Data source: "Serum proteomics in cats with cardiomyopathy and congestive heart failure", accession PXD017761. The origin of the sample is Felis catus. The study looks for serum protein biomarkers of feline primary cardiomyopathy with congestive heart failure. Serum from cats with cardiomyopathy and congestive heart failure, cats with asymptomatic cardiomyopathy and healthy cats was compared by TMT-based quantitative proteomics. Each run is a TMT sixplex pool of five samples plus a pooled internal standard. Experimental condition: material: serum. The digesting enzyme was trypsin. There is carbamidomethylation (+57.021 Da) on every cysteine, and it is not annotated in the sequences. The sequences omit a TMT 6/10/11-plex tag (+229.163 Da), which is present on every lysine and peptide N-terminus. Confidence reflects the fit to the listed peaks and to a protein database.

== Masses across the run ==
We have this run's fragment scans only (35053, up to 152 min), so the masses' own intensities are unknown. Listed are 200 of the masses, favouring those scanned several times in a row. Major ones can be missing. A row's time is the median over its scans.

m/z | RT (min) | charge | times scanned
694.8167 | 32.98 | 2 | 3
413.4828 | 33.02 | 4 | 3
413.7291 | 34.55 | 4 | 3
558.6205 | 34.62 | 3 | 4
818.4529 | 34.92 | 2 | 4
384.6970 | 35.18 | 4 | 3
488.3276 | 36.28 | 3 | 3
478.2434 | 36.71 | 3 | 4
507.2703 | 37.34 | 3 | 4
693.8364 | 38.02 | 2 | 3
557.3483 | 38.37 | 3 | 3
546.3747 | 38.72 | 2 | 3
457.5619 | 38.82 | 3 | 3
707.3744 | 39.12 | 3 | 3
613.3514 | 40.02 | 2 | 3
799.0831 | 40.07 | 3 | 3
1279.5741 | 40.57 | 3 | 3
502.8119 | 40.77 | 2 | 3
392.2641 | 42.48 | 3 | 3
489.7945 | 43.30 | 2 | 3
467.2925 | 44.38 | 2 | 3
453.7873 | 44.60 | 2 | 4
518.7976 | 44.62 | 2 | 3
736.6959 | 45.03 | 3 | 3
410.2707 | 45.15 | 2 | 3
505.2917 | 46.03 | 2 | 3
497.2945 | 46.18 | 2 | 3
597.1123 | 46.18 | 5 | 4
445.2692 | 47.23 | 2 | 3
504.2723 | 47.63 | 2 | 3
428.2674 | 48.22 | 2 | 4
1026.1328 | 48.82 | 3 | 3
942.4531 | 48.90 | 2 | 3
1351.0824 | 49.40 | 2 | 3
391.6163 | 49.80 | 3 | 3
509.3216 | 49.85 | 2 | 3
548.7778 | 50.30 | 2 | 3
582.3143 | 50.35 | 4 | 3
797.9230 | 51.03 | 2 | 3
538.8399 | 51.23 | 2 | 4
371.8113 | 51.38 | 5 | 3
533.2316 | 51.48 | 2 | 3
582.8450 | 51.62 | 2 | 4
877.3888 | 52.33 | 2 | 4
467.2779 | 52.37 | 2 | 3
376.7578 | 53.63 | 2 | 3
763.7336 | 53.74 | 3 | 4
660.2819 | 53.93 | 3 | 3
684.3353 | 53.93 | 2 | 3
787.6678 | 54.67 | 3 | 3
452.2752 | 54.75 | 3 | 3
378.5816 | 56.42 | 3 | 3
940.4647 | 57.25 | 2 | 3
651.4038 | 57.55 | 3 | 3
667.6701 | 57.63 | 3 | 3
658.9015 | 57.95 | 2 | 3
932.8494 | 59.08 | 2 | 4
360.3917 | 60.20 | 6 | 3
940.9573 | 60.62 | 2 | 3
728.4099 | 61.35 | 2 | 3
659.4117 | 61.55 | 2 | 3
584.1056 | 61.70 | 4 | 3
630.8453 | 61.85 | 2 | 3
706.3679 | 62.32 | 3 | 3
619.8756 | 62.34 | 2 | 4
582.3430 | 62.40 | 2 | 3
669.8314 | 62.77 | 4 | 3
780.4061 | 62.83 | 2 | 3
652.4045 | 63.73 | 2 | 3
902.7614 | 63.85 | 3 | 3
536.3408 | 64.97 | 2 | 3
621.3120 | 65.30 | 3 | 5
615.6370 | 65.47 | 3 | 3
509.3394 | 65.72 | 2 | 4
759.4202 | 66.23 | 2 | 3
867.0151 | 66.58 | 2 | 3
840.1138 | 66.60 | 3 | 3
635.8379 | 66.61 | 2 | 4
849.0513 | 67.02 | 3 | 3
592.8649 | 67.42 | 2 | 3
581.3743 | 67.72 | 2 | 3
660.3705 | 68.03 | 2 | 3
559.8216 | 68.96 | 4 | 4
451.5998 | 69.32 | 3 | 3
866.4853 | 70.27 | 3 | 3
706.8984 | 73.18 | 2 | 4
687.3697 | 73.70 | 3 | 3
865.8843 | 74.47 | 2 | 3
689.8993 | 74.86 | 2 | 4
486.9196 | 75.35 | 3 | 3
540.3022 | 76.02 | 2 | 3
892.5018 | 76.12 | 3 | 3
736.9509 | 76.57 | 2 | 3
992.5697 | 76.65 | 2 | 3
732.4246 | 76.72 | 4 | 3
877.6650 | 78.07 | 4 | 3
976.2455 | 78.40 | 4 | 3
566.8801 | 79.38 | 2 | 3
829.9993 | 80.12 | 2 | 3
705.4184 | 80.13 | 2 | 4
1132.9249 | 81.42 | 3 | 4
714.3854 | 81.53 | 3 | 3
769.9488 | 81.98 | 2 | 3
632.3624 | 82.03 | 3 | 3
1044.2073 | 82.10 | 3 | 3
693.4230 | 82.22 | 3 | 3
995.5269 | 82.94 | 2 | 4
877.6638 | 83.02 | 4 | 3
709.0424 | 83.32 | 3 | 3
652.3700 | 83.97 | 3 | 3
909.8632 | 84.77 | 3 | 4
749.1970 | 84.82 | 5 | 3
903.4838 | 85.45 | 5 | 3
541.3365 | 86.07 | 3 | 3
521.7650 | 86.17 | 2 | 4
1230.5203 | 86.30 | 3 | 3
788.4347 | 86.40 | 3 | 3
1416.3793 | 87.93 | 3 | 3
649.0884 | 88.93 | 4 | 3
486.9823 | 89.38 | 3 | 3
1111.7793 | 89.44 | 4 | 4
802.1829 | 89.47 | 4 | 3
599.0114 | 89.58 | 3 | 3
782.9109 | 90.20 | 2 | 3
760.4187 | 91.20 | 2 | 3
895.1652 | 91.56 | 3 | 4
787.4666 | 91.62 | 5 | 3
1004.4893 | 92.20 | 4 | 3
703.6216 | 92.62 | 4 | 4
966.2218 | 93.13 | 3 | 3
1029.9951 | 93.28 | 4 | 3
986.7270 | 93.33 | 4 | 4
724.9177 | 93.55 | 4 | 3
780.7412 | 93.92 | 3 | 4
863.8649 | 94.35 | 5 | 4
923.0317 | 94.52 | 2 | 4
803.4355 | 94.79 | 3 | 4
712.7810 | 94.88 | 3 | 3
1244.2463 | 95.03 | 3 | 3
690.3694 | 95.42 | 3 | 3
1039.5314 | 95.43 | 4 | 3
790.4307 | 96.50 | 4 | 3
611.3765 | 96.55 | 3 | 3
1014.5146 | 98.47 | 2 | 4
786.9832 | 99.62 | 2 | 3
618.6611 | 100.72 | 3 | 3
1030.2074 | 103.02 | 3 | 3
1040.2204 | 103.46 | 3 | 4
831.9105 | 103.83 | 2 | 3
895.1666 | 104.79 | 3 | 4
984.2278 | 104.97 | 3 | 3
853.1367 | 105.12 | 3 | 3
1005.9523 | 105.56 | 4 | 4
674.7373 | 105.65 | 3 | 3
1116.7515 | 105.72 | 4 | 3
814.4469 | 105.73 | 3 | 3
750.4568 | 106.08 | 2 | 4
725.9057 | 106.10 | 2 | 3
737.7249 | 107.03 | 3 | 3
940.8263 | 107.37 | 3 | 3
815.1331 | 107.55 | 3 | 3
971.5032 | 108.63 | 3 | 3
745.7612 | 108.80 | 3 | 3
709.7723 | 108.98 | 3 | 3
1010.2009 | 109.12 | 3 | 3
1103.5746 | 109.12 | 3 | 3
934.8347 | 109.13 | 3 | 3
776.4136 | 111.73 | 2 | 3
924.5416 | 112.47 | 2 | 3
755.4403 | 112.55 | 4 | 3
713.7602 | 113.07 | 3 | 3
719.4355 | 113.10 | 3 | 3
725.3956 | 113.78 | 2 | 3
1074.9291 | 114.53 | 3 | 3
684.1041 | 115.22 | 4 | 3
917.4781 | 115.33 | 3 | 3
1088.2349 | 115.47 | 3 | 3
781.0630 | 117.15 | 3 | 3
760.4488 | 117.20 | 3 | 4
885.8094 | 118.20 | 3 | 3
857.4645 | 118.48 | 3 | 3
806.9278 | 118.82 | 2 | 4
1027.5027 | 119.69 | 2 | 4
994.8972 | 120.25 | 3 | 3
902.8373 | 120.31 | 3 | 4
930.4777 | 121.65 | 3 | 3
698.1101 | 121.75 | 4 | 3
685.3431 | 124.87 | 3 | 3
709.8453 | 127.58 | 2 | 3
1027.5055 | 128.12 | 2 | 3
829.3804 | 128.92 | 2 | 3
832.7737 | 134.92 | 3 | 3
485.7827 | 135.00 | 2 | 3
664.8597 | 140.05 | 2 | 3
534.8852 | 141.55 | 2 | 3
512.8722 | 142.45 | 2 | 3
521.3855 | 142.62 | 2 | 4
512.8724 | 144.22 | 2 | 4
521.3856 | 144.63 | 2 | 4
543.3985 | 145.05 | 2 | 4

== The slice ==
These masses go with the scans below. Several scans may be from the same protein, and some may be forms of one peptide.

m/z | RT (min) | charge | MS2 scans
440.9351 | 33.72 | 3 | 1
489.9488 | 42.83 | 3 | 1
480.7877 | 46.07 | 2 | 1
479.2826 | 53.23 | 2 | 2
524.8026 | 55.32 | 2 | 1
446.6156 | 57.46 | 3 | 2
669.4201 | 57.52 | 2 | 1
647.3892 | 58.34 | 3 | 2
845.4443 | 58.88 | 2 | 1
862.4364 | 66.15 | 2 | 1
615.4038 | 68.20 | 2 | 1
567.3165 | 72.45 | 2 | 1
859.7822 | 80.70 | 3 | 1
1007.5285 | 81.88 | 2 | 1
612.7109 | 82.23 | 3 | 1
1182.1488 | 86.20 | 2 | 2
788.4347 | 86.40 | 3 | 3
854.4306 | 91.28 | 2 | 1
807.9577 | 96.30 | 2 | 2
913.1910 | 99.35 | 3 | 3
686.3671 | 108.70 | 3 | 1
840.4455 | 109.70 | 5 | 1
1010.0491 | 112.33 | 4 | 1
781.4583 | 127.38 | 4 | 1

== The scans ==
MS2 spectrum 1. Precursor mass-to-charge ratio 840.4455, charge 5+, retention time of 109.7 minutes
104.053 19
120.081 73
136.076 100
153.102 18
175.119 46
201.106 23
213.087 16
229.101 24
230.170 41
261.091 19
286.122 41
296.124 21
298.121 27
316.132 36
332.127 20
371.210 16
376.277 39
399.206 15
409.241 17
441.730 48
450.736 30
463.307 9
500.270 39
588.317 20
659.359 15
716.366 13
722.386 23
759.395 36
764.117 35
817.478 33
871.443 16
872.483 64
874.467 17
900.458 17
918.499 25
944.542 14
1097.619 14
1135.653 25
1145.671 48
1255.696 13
Interpretation: GTEAAGTTVMEAIPMSMPPTIQFN[+0.9840]KPFVIILYDR
Est. probability: 0.25
Alternatives: GTEAAGTTVMEAIPMSMPPTIQFNKPFVIILYDR selected as M+1 0.15
Deamidation and a 13C precursor both add about 1 Da.
Protein: Serpin domain-containing protein (SERPINA4, A0ABI7Y024), if the peptide is right
Assignments, taking the likeliest candidate: 104.053 (imm M), 120.081 (imm F), 136.076 (imm Y), 175.119 (y1), 230.170 (cleaved tag), 298.121 (int(PMS-H2O)), 316.132 (int(PMS)), 332.127 (int(MEA)), 409.241 (int(PPTI)), 588.317 (b4), 659.359 (b5), 716.366 (b6), 900.458 (b8-H2O), 1097.619 (y16++), 1135.653 (y9)

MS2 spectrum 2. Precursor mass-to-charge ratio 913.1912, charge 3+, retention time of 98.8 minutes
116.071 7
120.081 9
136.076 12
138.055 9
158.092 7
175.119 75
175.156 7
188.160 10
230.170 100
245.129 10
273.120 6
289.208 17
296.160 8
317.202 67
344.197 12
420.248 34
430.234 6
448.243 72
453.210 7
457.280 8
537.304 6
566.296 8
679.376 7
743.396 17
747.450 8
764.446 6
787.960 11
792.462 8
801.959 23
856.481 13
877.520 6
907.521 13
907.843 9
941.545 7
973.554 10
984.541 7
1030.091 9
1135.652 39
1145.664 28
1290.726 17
Interpretation: SMPPTIQFNKPFVIILYDR
Est. probability: 0.99
Protein: Serpin domain-containing protein (SERPINA4, A0ABI7Y024)
Assignments: 120.081 (imm F), 136.076 (imm Y), 158.092 (y1-NH3), 175.119 (y1), 230.170 (cleaved tag), 245.129 (int(PF)), 273.120 (y2-NH3), 289.208 (a1), 296.160 (int(PPT)), 317.202 (b1), 344.197 (int(PFV)), 420.248 (a2), 430.234 (b2-H2O), 448.243 (b2), 453.210 (y3), 457.280 (int(PFVI)), 537.304 (int(PPTIQ)), 566.296 (y4), 679.376 (y5), 743.396 (b5), 792.462 (y6), 801.959 (b10++), 856.481 (b6), 877.520 (y12++), 907.521 (parent-NH3+++), 941.545 (y13++), 973.554 (b13++), 984.541 (b7), 1030.091 (b14++), 1135.652 (y9), 1145.664 (y17++)

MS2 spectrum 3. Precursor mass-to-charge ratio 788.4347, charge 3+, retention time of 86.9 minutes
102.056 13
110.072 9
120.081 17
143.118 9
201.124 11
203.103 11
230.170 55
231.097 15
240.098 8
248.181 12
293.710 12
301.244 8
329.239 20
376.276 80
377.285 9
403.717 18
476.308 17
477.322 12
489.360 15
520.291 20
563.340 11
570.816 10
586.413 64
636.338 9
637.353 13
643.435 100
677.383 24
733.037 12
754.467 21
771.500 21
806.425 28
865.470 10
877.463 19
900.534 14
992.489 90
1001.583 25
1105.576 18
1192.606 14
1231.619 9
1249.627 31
Interpretation: VFSNEADLSGITEQGPLK
Est. probability: 0.99
Protein: Serpin domain-containing protein (SERPINA4, A0ABI7Y024)
Assignments: 102.056 (imm E), 120.081 (imm F), 201.124 (int(LS)), 203.103 (int(TE-CO)), 230.170 (cleaved tag), 231.097 (int(TE)), 293.710 (y3++), 301.244 (a1), 329.239 (b1), 376.276 (y1), 476.308 (b2), 489.360 (y2), 563.340 (b3), 586.413 (y3), 643.435 (y4), 677.383 (b4), 754.467 (y5-NH3), 771.500 (y5), 806.425 (b5), 877.463 (b6), 900.534 (y6), 992.489 (b7), 1001.583 (y7), 1105.576 (b8), 1192.606 (b9), 1231.619 (b10-H2O), 1249.627 (b10)

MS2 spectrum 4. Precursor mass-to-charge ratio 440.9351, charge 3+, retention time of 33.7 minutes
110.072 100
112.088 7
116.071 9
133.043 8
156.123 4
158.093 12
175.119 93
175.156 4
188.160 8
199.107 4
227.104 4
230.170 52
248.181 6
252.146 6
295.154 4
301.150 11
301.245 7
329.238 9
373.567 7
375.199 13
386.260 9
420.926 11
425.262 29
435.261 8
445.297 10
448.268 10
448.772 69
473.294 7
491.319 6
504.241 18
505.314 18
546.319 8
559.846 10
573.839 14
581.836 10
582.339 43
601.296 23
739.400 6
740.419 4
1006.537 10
Interpretation: HKGDLHR
Est. probability: 0.80
Protein: Complement C5 (C5, A0ABI7X0N2), if the peptide is right
Assignments: 110.072 (imm H), 112.088 (imm R-NH3), 158.093 (y1-NH3), 175.119 (y1), 230.170 (cleaved tag), 295.154 (y2-NH3), 425.262 (y3), 435.261 (parent-NH3+++), 448.772 (b4++), 505.314 (b5++), 573.839 (b6++)

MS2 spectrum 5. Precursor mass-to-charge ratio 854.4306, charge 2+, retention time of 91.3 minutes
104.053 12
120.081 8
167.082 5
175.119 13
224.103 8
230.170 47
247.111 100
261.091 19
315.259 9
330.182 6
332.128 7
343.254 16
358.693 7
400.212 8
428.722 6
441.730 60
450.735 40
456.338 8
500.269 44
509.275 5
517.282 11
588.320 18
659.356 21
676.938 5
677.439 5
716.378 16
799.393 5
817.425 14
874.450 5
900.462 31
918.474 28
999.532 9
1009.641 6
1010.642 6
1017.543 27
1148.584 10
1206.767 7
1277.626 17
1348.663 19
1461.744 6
Interpretation: GTEAAGTTVMEAIPM
Est. probability: 0.99
Protein: Serpin domain-containing protein (SERPINA4, A0ABI7Y024)
Assignments: 104.053 (imm M), 230.170 (cleaved tag), 247.111 (y2), 261.091 (int(ME)), 332.128 (int(MEA)), 517.282 (b3), 588.320 (b4), 659.356 (b5), 716.378 (b6), 817.425 (b7), 900.462 (b8-H2O), 918.474 (b8), 999.532 (b9-H2O), 1017.543 (b9), 1148.584 (b10), 1277.626 (b11), 1348.663 (b12), 1461.744 (b13)

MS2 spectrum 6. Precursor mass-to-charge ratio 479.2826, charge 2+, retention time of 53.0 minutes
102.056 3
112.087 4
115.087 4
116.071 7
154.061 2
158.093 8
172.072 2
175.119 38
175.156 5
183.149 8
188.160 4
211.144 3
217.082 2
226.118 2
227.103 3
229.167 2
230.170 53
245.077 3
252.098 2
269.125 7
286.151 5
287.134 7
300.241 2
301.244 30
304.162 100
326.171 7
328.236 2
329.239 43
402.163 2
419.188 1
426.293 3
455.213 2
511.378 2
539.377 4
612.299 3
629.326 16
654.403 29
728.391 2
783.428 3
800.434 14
Interpretation: no reliable match

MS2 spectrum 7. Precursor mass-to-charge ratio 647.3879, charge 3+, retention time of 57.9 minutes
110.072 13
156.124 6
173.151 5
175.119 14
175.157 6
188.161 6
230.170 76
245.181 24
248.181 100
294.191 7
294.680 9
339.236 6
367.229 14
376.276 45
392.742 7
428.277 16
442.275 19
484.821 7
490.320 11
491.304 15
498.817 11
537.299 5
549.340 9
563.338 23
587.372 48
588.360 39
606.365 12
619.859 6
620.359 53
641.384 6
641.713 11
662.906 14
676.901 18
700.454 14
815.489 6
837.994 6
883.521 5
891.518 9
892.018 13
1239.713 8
Interpretation: TVLR[+0.9840]DEIIAWHK
Est. probability: 0.30
Protein: Transformation/transcription domain associated protein (TRRAP, A0ABI7WBC1), if the peptide is right
Assignments: 110.072 (imm H), 230.170 (cleaved tag), 376.276 (y1), 442.275 (y5++), 498.817 (y6++), 563.338 (y7++), 641.384 (parent-H2O+++), 641.713 (parent-NH3+++), 700.454 (b4), 815.489 (b5)

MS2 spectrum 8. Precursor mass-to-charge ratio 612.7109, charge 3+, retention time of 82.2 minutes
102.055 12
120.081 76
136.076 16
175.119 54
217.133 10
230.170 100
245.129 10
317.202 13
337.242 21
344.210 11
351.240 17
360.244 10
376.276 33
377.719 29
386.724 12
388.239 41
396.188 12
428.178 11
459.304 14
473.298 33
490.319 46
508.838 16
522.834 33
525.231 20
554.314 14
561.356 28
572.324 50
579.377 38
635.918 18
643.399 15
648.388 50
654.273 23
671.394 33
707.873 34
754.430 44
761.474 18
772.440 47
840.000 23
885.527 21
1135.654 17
Relative to scan 2, the neutral mass is about 901.44 Da lighter. The peaks in common include that scan's y1 and y9. Moved by the same mass, divided by the ion's charge: scan 2's b10++ to 351.240 (b2++ here), b13++ to 522.834 (b5++ here), b14++ to 579.377 (b6++ here).
Interpretation: NKPFVIILYDR
Est. probability: 0.99
Protein: Serpin domain-containing protein (SERPINA4, A0ABI7Y024)
Assignments: 120.081 (imm F), 136.076 (imm Y), 175.119 (y1), 230.170 (cleaved tag), 344.210 (b1), 351.240 (b2++), 473.298 (b4++), 522.834 (b5++), 579.377 (b6++), 635.918 (b7++), 1135.654 (y9)

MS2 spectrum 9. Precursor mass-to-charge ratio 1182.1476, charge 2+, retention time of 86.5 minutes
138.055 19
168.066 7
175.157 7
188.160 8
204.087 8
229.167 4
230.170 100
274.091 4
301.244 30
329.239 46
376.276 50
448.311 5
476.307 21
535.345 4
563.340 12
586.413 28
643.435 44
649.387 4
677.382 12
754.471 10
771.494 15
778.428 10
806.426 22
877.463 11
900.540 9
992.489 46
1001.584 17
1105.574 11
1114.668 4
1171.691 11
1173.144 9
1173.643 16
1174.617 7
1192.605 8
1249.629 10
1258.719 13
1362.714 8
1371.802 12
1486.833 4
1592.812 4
The same neutral mass as scan 3, at another charge and at about the same time. The peaks in common include that scan's b9, b10, y1, y3, y4, y5, y6 and y7.
Interpretation: VFSNEADLSGITEQGPLK
Est. probability: 0.99
Protein: Serpin domain-containing protein (SERPINA4, A0ABI7Y024)
Assignments: 230.170 (cleaved tag), 301.244 (a1), 329.239 (b1), 376.276 (y1), 448.311 (a2), 476.307 (b2), 535.345 (a3), 563.340 (b3), 586.413 (y3), 643.435 (y4), 649.387 (a4), 677.382 (b4), 754.471 (y5-NH3), 771.494 (y5), 778.428 (a5), 806.426 (b5), 877.463 (b6), 900.540 (y6), 992.489 (b7), 1001.584 (y7), 1105.574 (b8), 1114.668 (y8), 1171.691 (y9), 1173.144 (parent-H2O++), 1173.643 (parent-NH3++), 1192.605 (b9), 1249.629 (b10), 1258.719 (y10), 1362.714 (b11), 1371.802 (y11), 1486.833 (y12), 1592.812 (b13)

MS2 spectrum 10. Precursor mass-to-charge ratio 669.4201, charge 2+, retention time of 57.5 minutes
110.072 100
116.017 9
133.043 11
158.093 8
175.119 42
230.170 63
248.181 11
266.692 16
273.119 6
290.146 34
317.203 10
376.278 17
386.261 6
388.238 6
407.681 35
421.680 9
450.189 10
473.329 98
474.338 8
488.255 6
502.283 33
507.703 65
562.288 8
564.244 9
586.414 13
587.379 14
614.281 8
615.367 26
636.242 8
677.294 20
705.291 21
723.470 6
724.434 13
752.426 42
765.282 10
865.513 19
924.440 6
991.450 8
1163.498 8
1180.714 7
Interpretation: SANLHLPK
Est. probability: 0.99
Protein: Serpin domain-containing protein (SERPINA4, A0ABI7Y024)
Assignments: 110.072 (imm H), 230.170 (cleaved tag), 317.203 (b1), 376.278 (y1), 388.238 (b2), 473.329 (y2), 502.283 (b3), 586.414 (y3), 615.367 (b4), 723.470 (y4), 724.434 (a5), 752.426 (b5), 865.513 (b6)

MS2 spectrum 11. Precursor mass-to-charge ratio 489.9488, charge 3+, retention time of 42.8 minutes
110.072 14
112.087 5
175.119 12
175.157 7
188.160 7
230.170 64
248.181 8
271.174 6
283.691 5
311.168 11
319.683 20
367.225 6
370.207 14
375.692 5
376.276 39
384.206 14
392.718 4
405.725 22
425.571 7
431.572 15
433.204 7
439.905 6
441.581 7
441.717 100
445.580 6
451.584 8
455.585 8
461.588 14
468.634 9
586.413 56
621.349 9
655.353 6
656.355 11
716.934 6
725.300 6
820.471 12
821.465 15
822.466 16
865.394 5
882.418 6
Interpretation: HRDEDPLK
Est. probability: 0.98
Protein: Complement C5 (C5, A0ABI7X0N2)
Assignments: 110.072 (imm H), 112.087 (imm R-NH3), 230.170 (cleaved tag), 311.168 (b3-NH3++), 319.683 (b3++), 367.225 (b1), 375.692 (b4-NH3++), 376.276 (y1), 384.206 (b4++), 433.204 (b5-NH3++), 441.717 (b5++), 586.413 (y3), 865.394 (b5-NH3)

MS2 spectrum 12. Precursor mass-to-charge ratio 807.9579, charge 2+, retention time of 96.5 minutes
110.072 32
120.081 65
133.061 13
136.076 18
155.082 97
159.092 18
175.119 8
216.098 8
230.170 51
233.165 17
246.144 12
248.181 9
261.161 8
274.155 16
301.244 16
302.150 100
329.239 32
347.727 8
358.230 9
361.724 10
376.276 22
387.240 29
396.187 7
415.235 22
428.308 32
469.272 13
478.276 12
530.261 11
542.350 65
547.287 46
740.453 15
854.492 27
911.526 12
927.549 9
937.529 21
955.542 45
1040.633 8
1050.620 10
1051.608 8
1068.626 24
Interpretation: VVNPTNTIPGFLN
Est. probability: 0.99
Protein: Serpin domain-containing protein (SERPINA4, A0ABI7Y024)
Assignments: 120.081 (imm F), 133.061 (y1), 155.082 (int(PG)), 216.098 (int(TN)), 230.170 (cleaved tag), 233.165 (int(FL-CO)), 246.144 (y2), 261.161 (int(FL)), 301.244 (a1), 302.150 (int(PGF)), 329.239 (b1), 415.235 (int(IPGF)), 428.308 (b2), 530.261 (y5-NH3), 542.350 (b3), 547.287 (y5), 740.453 (b5), 854.492 (b6), 927.549 (a7), 937.529 (b7-H2O), 955.542 (b7), 1040.633 (a8), 1050.620 (b8-H2O), 1051.608 (b8-NH3), 1068.626 (b8)

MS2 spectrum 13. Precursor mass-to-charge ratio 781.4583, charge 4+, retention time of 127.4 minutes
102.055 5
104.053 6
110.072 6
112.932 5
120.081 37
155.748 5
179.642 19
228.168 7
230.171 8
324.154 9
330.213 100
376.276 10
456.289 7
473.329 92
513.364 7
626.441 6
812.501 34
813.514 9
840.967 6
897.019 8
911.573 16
Interpretation: GLLIGEVMSTVLSQEGIDILTHLPK selected as M+1
Est. probability: 0.90
Protein: Complement C5 (C5, A0ABI7X0N2)
Assignments: 102.055 (imm E), 104.053 (imm M), 110.072 (imm H), 230.171 (cleaved tag), 376.276 (y1), 473.329 (y2), 513.364 (b3), 626.441 (b4), 812.501 (b6), 897.019 (y14++), 911.573 (b7)

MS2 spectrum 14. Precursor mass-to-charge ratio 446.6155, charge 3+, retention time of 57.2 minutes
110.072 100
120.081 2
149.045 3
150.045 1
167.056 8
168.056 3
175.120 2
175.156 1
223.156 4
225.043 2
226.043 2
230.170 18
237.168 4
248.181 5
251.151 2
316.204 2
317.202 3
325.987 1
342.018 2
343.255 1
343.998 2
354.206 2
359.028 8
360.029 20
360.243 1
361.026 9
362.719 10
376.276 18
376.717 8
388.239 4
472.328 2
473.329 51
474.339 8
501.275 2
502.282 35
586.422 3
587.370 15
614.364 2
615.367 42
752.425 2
The same neutral mass as scan 10, at another charge and at about the same time. Recurring here: that scan's b1, b2, b3, b4, b5, y1 and y2.
Interpretation: SANLHLPK
Est. probability: 0.99
Protein: Serpin domain-containing protein (SERPINA4, A0ABI7Y024)
Assignments: 110.072 (imm H), 223.156 (int(LH-CO)), 230.170 (cleaved tag), 237.168 (y2++), 251.151 (int(LH)), 317.202 (b1), 360.243 (a2), 376.276 (y1), 376.717 (b5++), 388.239 (b2), 473.329 (y2), 502.282 (b3), 587.370 (a4), 615.367 (b4), 752.425 (b5)

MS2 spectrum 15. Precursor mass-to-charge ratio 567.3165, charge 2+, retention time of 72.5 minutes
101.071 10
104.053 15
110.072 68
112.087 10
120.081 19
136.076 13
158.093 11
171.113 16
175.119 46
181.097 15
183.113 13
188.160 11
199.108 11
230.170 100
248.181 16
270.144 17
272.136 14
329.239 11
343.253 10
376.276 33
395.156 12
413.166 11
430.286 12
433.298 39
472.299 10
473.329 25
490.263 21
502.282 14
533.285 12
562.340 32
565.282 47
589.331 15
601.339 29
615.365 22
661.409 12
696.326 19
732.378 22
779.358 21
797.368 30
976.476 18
Interpretation: LEEMLNR
Est. probability: 0.99
Protein: Serpin domain-containing protein (SERPINA4, A0ABI7Y024)
Assignments: 104.053 (imm M), 112.087 (imm R-NH3), 158.093 (y1-NH3), 175.119 (y1), 230.170 (cleaved tag), 272.136 (y2-NH3), 343.253 (b1), 472.299 (b2), 533.285 (y4), 601.339 (b3), 732.378 (b4)
Probably co-isolated: GYDMTIQVEGK (3+), giving 376.276 (y1), 433.298 (y2), 562.340 (y3), 565.282 (b3), 661.409 (y4), 696.326 (b4), 797.368 (b5)

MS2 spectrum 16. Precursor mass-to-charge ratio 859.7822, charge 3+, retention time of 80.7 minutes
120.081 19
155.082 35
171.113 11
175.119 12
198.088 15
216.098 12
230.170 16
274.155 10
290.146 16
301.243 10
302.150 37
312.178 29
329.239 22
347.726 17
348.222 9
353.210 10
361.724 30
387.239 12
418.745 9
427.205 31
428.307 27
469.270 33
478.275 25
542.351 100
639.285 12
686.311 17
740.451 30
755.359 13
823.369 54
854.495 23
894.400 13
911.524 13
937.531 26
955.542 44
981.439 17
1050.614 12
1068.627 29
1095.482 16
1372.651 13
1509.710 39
Relative to scan 12, this peptide measures about 962.42 Da heavier. Shared peaks include scan 12's b1, b2, b3, b5, b6, b7 and b8. Moved by the same mass: that scan's y1 to 1095.482 (y10 here), y5 to 1509.710 (y14 here).
Interpretation: VVNPTNTIPGFLNSAPSPDDRH
Est. probability: 0.99
Protein: Serpin domain-containing protein (SERPINA4, A0ABI7Y024)
Assignments: 120.081 (imm F), 155.082 (int(PG)), 198.088 (int(TN-H2O)), 216.098 (int(TN)), 230.170 (cleaved tag), 301.243 (a1), 302.150 (int(PGF)), 312.178 (y2), 329.239 (b1), 427.205 (y3), 428.307 (b2), 542.351 (b3), 639.285 (y5), 740.451 (b5), 755.359 (y14++), 823.369 (y7), 854.495 (b6), 894.400 (y8), 937.531 (b7-H2O), 955.542 (b7), 981.439 (y9), 1050.614 (b8-H2O), 1068.627 (b8), 1095.482 (y10), 1509.710 (y14)

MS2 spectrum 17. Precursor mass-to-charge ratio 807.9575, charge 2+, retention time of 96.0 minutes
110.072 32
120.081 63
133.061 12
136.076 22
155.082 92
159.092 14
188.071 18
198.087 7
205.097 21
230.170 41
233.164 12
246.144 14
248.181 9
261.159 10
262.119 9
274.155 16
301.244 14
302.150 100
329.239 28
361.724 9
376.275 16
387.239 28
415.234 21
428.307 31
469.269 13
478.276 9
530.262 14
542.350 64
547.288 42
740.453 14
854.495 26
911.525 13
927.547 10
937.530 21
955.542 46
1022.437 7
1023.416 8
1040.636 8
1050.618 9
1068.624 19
The same precursor as scan 12. Recurring here: scan 12's b3, b5, b6, b7, b8, y1, y2 and y5.
Interpretation: VVNPTNTIPGFLN
Est. probability: 0.99
Protein: Serpin domain-containing protein (SERPINA4, A0ABI7Y024)
Assignments: 120.081 (imm F), 133.061 (y1), 155.082 (int(PG)), 205.097 (int(GF)), 230.170 (cleaved tag), 233.164 (int(FL-CO)), 246.144 (y2), 261.159 (int(FL)), 301.244 (a1), 302.150 (int(PGF)), 329.239 (b1), 415.234 (int(IPGF)), 428.307 (b2), 530.262 (y5-NH3), 542.350 (b3), 547.288 (y5), 740.453 (b5), 854.495 (b6), 927.547 (a7), 937.530 (b7-H2O), 955.542 (b7), 1040.636 (a8), 1050.618 (b8-H2O), 1068.624 (b8)

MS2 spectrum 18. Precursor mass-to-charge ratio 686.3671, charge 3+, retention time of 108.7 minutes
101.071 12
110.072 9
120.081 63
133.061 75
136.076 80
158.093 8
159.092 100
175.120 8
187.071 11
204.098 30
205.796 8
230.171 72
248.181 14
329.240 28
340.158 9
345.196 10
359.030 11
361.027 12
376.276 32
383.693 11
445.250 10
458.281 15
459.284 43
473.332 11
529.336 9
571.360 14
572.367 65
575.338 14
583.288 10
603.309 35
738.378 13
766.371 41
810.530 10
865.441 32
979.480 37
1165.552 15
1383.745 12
Interpretation: none found

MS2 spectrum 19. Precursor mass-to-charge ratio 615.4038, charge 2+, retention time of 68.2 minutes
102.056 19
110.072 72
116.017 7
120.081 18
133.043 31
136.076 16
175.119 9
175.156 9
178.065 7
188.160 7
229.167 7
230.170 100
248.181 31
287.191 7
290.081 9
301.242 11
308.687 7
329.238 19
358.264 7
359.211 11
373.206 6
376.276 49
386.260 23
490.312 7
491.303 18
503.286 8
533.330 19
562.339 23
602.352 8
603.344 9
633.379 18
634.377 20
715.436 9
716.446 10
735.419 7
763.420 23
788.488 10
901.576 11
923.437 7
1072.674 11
Interpretation: VLGQLNK
Est. probability: 0.90
Protein: Complement C5 (C5, A0ABI7X0N2)
Assignments: 230.170 (cleaved tag), 301.242 (a1), 329.238 (b1), 358.264 (y1-H2O), 376.276 (y1), 490.312 (y2), 788.488 (y5), 901.576 (y6)
Probably co-isolated: GVFTECCEAADK (3+), giving 386.260 (b2), 491.303 (y2), 533.330 (b3), 562.339 (y3), 633.379 (y4), 634.377 (b4), 763.420 (b5)

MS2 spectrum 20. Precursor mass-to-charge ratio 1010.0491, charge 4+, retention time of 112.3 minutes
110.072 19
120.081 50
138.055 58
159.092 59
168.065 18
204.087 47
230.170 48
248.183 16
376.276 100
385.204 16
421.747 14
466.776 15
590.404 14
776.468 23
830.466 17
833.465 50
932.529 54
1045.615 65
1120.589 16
Interpretation: SQLQFVLPDSLTTWEIQGVGISNSGICVADTLK selected as M+2
Est. probability: 0.55
Protein: Complement C5 (C5, A0ABI7X0N2), if the peptide is right
Assignments: 120.081 (imm F), 159.092 (imm W), 230.170 (cleaved tag), 376.276 (y1), 590.404 (y3), 776.468 (y5), 833.465 (b5), 932.529 (b6), 1045.615 (b7)

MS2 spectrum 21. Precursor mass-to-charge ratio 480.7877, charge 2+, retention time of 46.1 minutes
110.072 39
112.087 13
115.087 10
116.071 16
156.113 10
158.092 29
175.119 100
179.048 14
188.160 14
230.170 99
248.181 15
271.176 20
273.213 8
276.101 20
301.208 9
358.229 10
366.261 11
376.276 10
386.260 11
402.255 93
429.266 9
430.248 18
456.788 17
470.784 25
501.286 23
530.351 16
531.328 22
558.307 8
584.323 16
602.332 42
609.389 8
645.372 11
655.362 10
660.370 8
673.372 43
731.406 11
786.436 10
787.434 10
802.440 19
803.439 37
Interpretation: AEATALR
Est. probability: 0.99
Protein: Complement C8 gamma chain (C8G, A0ABI8AH58)
Assignments: 112.087 (imm R-NH3), 158.092 (y1-NH3), 175.119 (y1), 230.170 (cleaved tag), 271.176 (y2-NH3), 273.213 (a1), 301.208 (b1), 402.255 (a2), 430.248 (b2), 501.286 (b3), 531.328 (y5), 584.323 (b4-H2O), 602.332 (b4), 645.372 (a5), 655.362 (b5-H2O), 660.370 (y6), 673.372 (b5)

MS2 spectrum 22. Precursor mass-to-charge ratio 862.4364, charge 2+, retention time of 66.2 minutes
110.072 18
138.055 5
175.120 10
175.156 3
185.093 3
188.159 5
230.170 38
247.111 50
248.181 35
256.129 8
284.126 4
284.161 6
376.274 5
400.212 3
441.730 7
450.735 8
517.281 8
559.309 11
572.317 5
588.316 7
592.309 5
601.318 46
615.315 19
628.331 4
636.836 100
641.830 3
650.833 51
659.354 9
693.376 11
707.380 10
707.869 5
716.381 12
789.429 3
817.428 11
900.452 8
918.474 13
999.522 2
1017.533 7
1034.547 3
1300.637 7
Relative to scan 5, the neutral mass is about 16.01 Da heavier. Recurring here: that scan's b3, b4, b5, b6, b7, b8, b9 and y2.
Interpretation: GTEAAGTTVM[+15.9949]EAIPM
Est. probability: 0.90
Protein: Serpin domain-containing protein (SERPINA4, A0ABI7Y024)
Assignments: 230.170 (cleaved tag), 247.111 (y2), 517.281 (b3), 588.316 (b4), 659.354 (b5), 716.381 (b6), 789.429 (a7), 817.428 (b7), 900.452 (b8-H2O), 918.474 (b8), 999.522 (b9-H2O), 1017.533 (b9)

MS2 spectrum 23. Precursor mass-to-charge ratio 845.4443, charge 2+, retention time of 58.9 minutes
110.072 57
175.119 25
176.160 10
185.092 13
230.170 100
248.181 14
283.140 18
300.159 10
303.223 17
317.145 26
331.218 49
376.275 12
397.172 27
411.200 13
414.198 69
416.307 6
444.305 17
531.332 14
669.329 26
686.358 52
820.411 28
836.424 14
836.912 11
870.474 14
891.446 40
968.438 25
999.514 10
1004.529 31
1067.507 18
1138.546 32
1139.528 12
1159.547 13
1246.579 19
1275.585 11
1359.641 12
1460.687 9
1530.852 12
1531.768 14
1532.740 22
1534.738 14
Interpretation: TISCEAIPGQQTR
Est. probability: 0.99
Protein: Complement factor properdin (CFP, A0ABI7W0Q3)
Assignments: 175.119 (y1), 230.170 (cleaved tag), 283.140 (int(PGQ)), 303.223 (a1), 331.218 (b1), 411.200 (int(PGQQ)), 416.307 (a2), 444.305 (b2), 531.332 (b3), 669.329 (y6-NH3), 686.358 (y6), 820.411 (b5), 836.424 (parent-H2O++), 870.474 (y8), 891.446 (b6), 999.514 (y9), 1004.529 (b7), 1159.547 (y10), 1246.579 (y11)

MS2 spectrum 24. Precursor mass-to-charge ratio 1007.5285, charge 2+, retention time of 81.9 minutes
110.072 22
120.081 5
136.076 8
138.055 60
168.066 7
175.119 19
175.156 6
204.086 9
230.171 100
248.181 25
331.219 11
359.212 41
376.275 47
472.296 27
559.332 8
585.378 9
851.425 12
Interpretation: ELSYESLEDLNDK selected as M+1
Est. probability: 0.90
Protein: Complement C5 (C5, A0ABI7X0N2)
Assignments: 136.076 (imm Y), 230.171 (cleaved tag), 331.219 (a1), 359.212 (b1), 376.275 (y1), 472.296 (b2), 559.332 (b3)

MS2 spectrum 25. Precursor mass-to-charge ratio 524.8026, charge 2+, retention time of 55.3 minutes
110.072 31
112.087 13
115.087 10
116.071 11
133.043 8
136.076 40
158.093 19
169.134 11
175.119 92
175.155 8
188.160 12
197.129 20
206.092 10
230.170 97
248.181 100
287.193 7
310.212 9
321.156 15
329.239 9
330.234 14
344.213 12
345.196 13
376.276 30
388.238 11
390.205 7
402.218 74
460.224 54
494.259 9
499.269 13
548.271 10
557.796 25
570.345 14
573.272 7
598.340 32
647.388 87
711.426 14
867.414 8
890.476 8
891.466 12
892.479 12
Interpretation: GDPVIYR
Est. probability: 0.99
Protein: Complement C5 (C5, A0ABI7X0N2)
Assignments: 112.087 (imm R-NH3), 136.076 (imm Y), 158.093 (y1-NH3), 175.119 (y1), 230.170 (cleaved tag), 287.193 (b1), 310.212 (int(PVI)), 321.156 (y2-NH3), 402.218 (b2), 499.269 (b3), 570.345 (a4), 598.340 (b4), 647.388 (y5), 711.426 (b5)

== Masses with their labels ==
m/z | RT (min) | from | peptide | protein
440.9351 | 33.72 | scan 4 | HKGDLHR (uncertain) | Complement C5 (A0ABI7X0N2), if the peptide is right
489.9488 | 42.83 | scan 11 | HRDEDPLK | Complement C5 (A0ABI7X0N2)
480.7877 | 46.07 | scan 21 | AEATALR | C8G
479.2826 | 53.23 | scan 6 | unlabelled | -
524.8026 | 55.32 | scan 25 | GDPVIYR | Complement C5 (A0ABI7X0N2)
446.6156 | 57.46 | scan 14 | SANLHLPK | SERPINA4
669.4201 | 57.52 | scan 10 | SANLHLPK | SERPINA4
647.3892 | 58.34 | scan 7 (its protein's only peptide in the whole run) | TVLR[+0.9840]DEIIAWHK (only a guess) | TRRAP, if the peptide is right (rests on one peptide)
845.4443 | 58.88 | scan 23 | TISCEAIPGQQTR | CFP
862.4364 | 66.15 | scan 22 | GTEAAGTTVM[+15.9949]EAIPM | SERPINA4
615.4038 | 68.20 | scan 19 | VLGQLNK | Complement C5 (A0ABI7X0N2)
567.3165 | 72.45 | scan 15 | LEEMLNR | SERPINA4
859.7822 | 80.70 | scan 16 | VVNPTNTIPGFLNSAPSPDDRH | SERPINA4
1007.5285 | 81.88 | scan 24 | ELSYESLEDLNDK selected as M+1 | Complement C5 (A0ABI7X0N2)
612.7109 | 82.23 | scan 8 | NKPFVIILYDR | SERPINA4
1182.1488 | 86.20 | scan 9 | VFSNEADLSGITEQGPLK | SERPINA4
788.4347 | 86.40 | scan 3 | VFSNEADLSGITEQGPLK | SERPINA4
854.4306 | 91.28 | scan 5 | GTEAAGTTVMEAIPM | SERPINA4
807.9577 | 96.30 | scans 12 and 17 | VVNPTNTIPGFLN | SERPINA4
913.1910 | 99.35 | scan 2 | SMPPTIQFNKPFVIILYDR | SERPINA4
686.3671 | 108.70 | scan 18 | unlabelled | -
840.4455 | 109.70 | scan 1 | GTEAAGTTVMEAIPMSMPPTIQFN[+0.9840]KPFVIILYDR (only a guess) | SERPINA4, if the peptide is right
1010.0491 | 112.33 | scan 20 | SQLQFVLPDSLTTWEIQGVGISNSGICVADTLK selected as M+2 (uncertain) | Complement C5 (A0ABI7X0N2), if the peptide is right
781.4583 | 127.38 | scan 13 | GLLIGEVMSTVLSQEGIDILTHLPK selected as M+1 | Complement C5 (A0ABI7X0N2)

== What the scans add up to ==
- Scans 2, 3, 5, 8, 9, 10, 12, 14, 15, 16, 17 and 22: 8 peptides of Serpin domain-containing protein (SERPINA4, A0ABI7Y024). These scans cover residues 354-360, 374-381, 402-419, 435-468 and 479-500 of its 500 residues. Scan 1 may belong here too.
- Scans 11, 13, 19, 24 and 25: 5 peptides of Complement C5 (C5, A0ABI7X0N2). These scans cover residues 309-321, 739-746, 982-1006, 1086-1092 and 1221-1227 of its 1680 residues. Scans 4 and 20 may belong here too.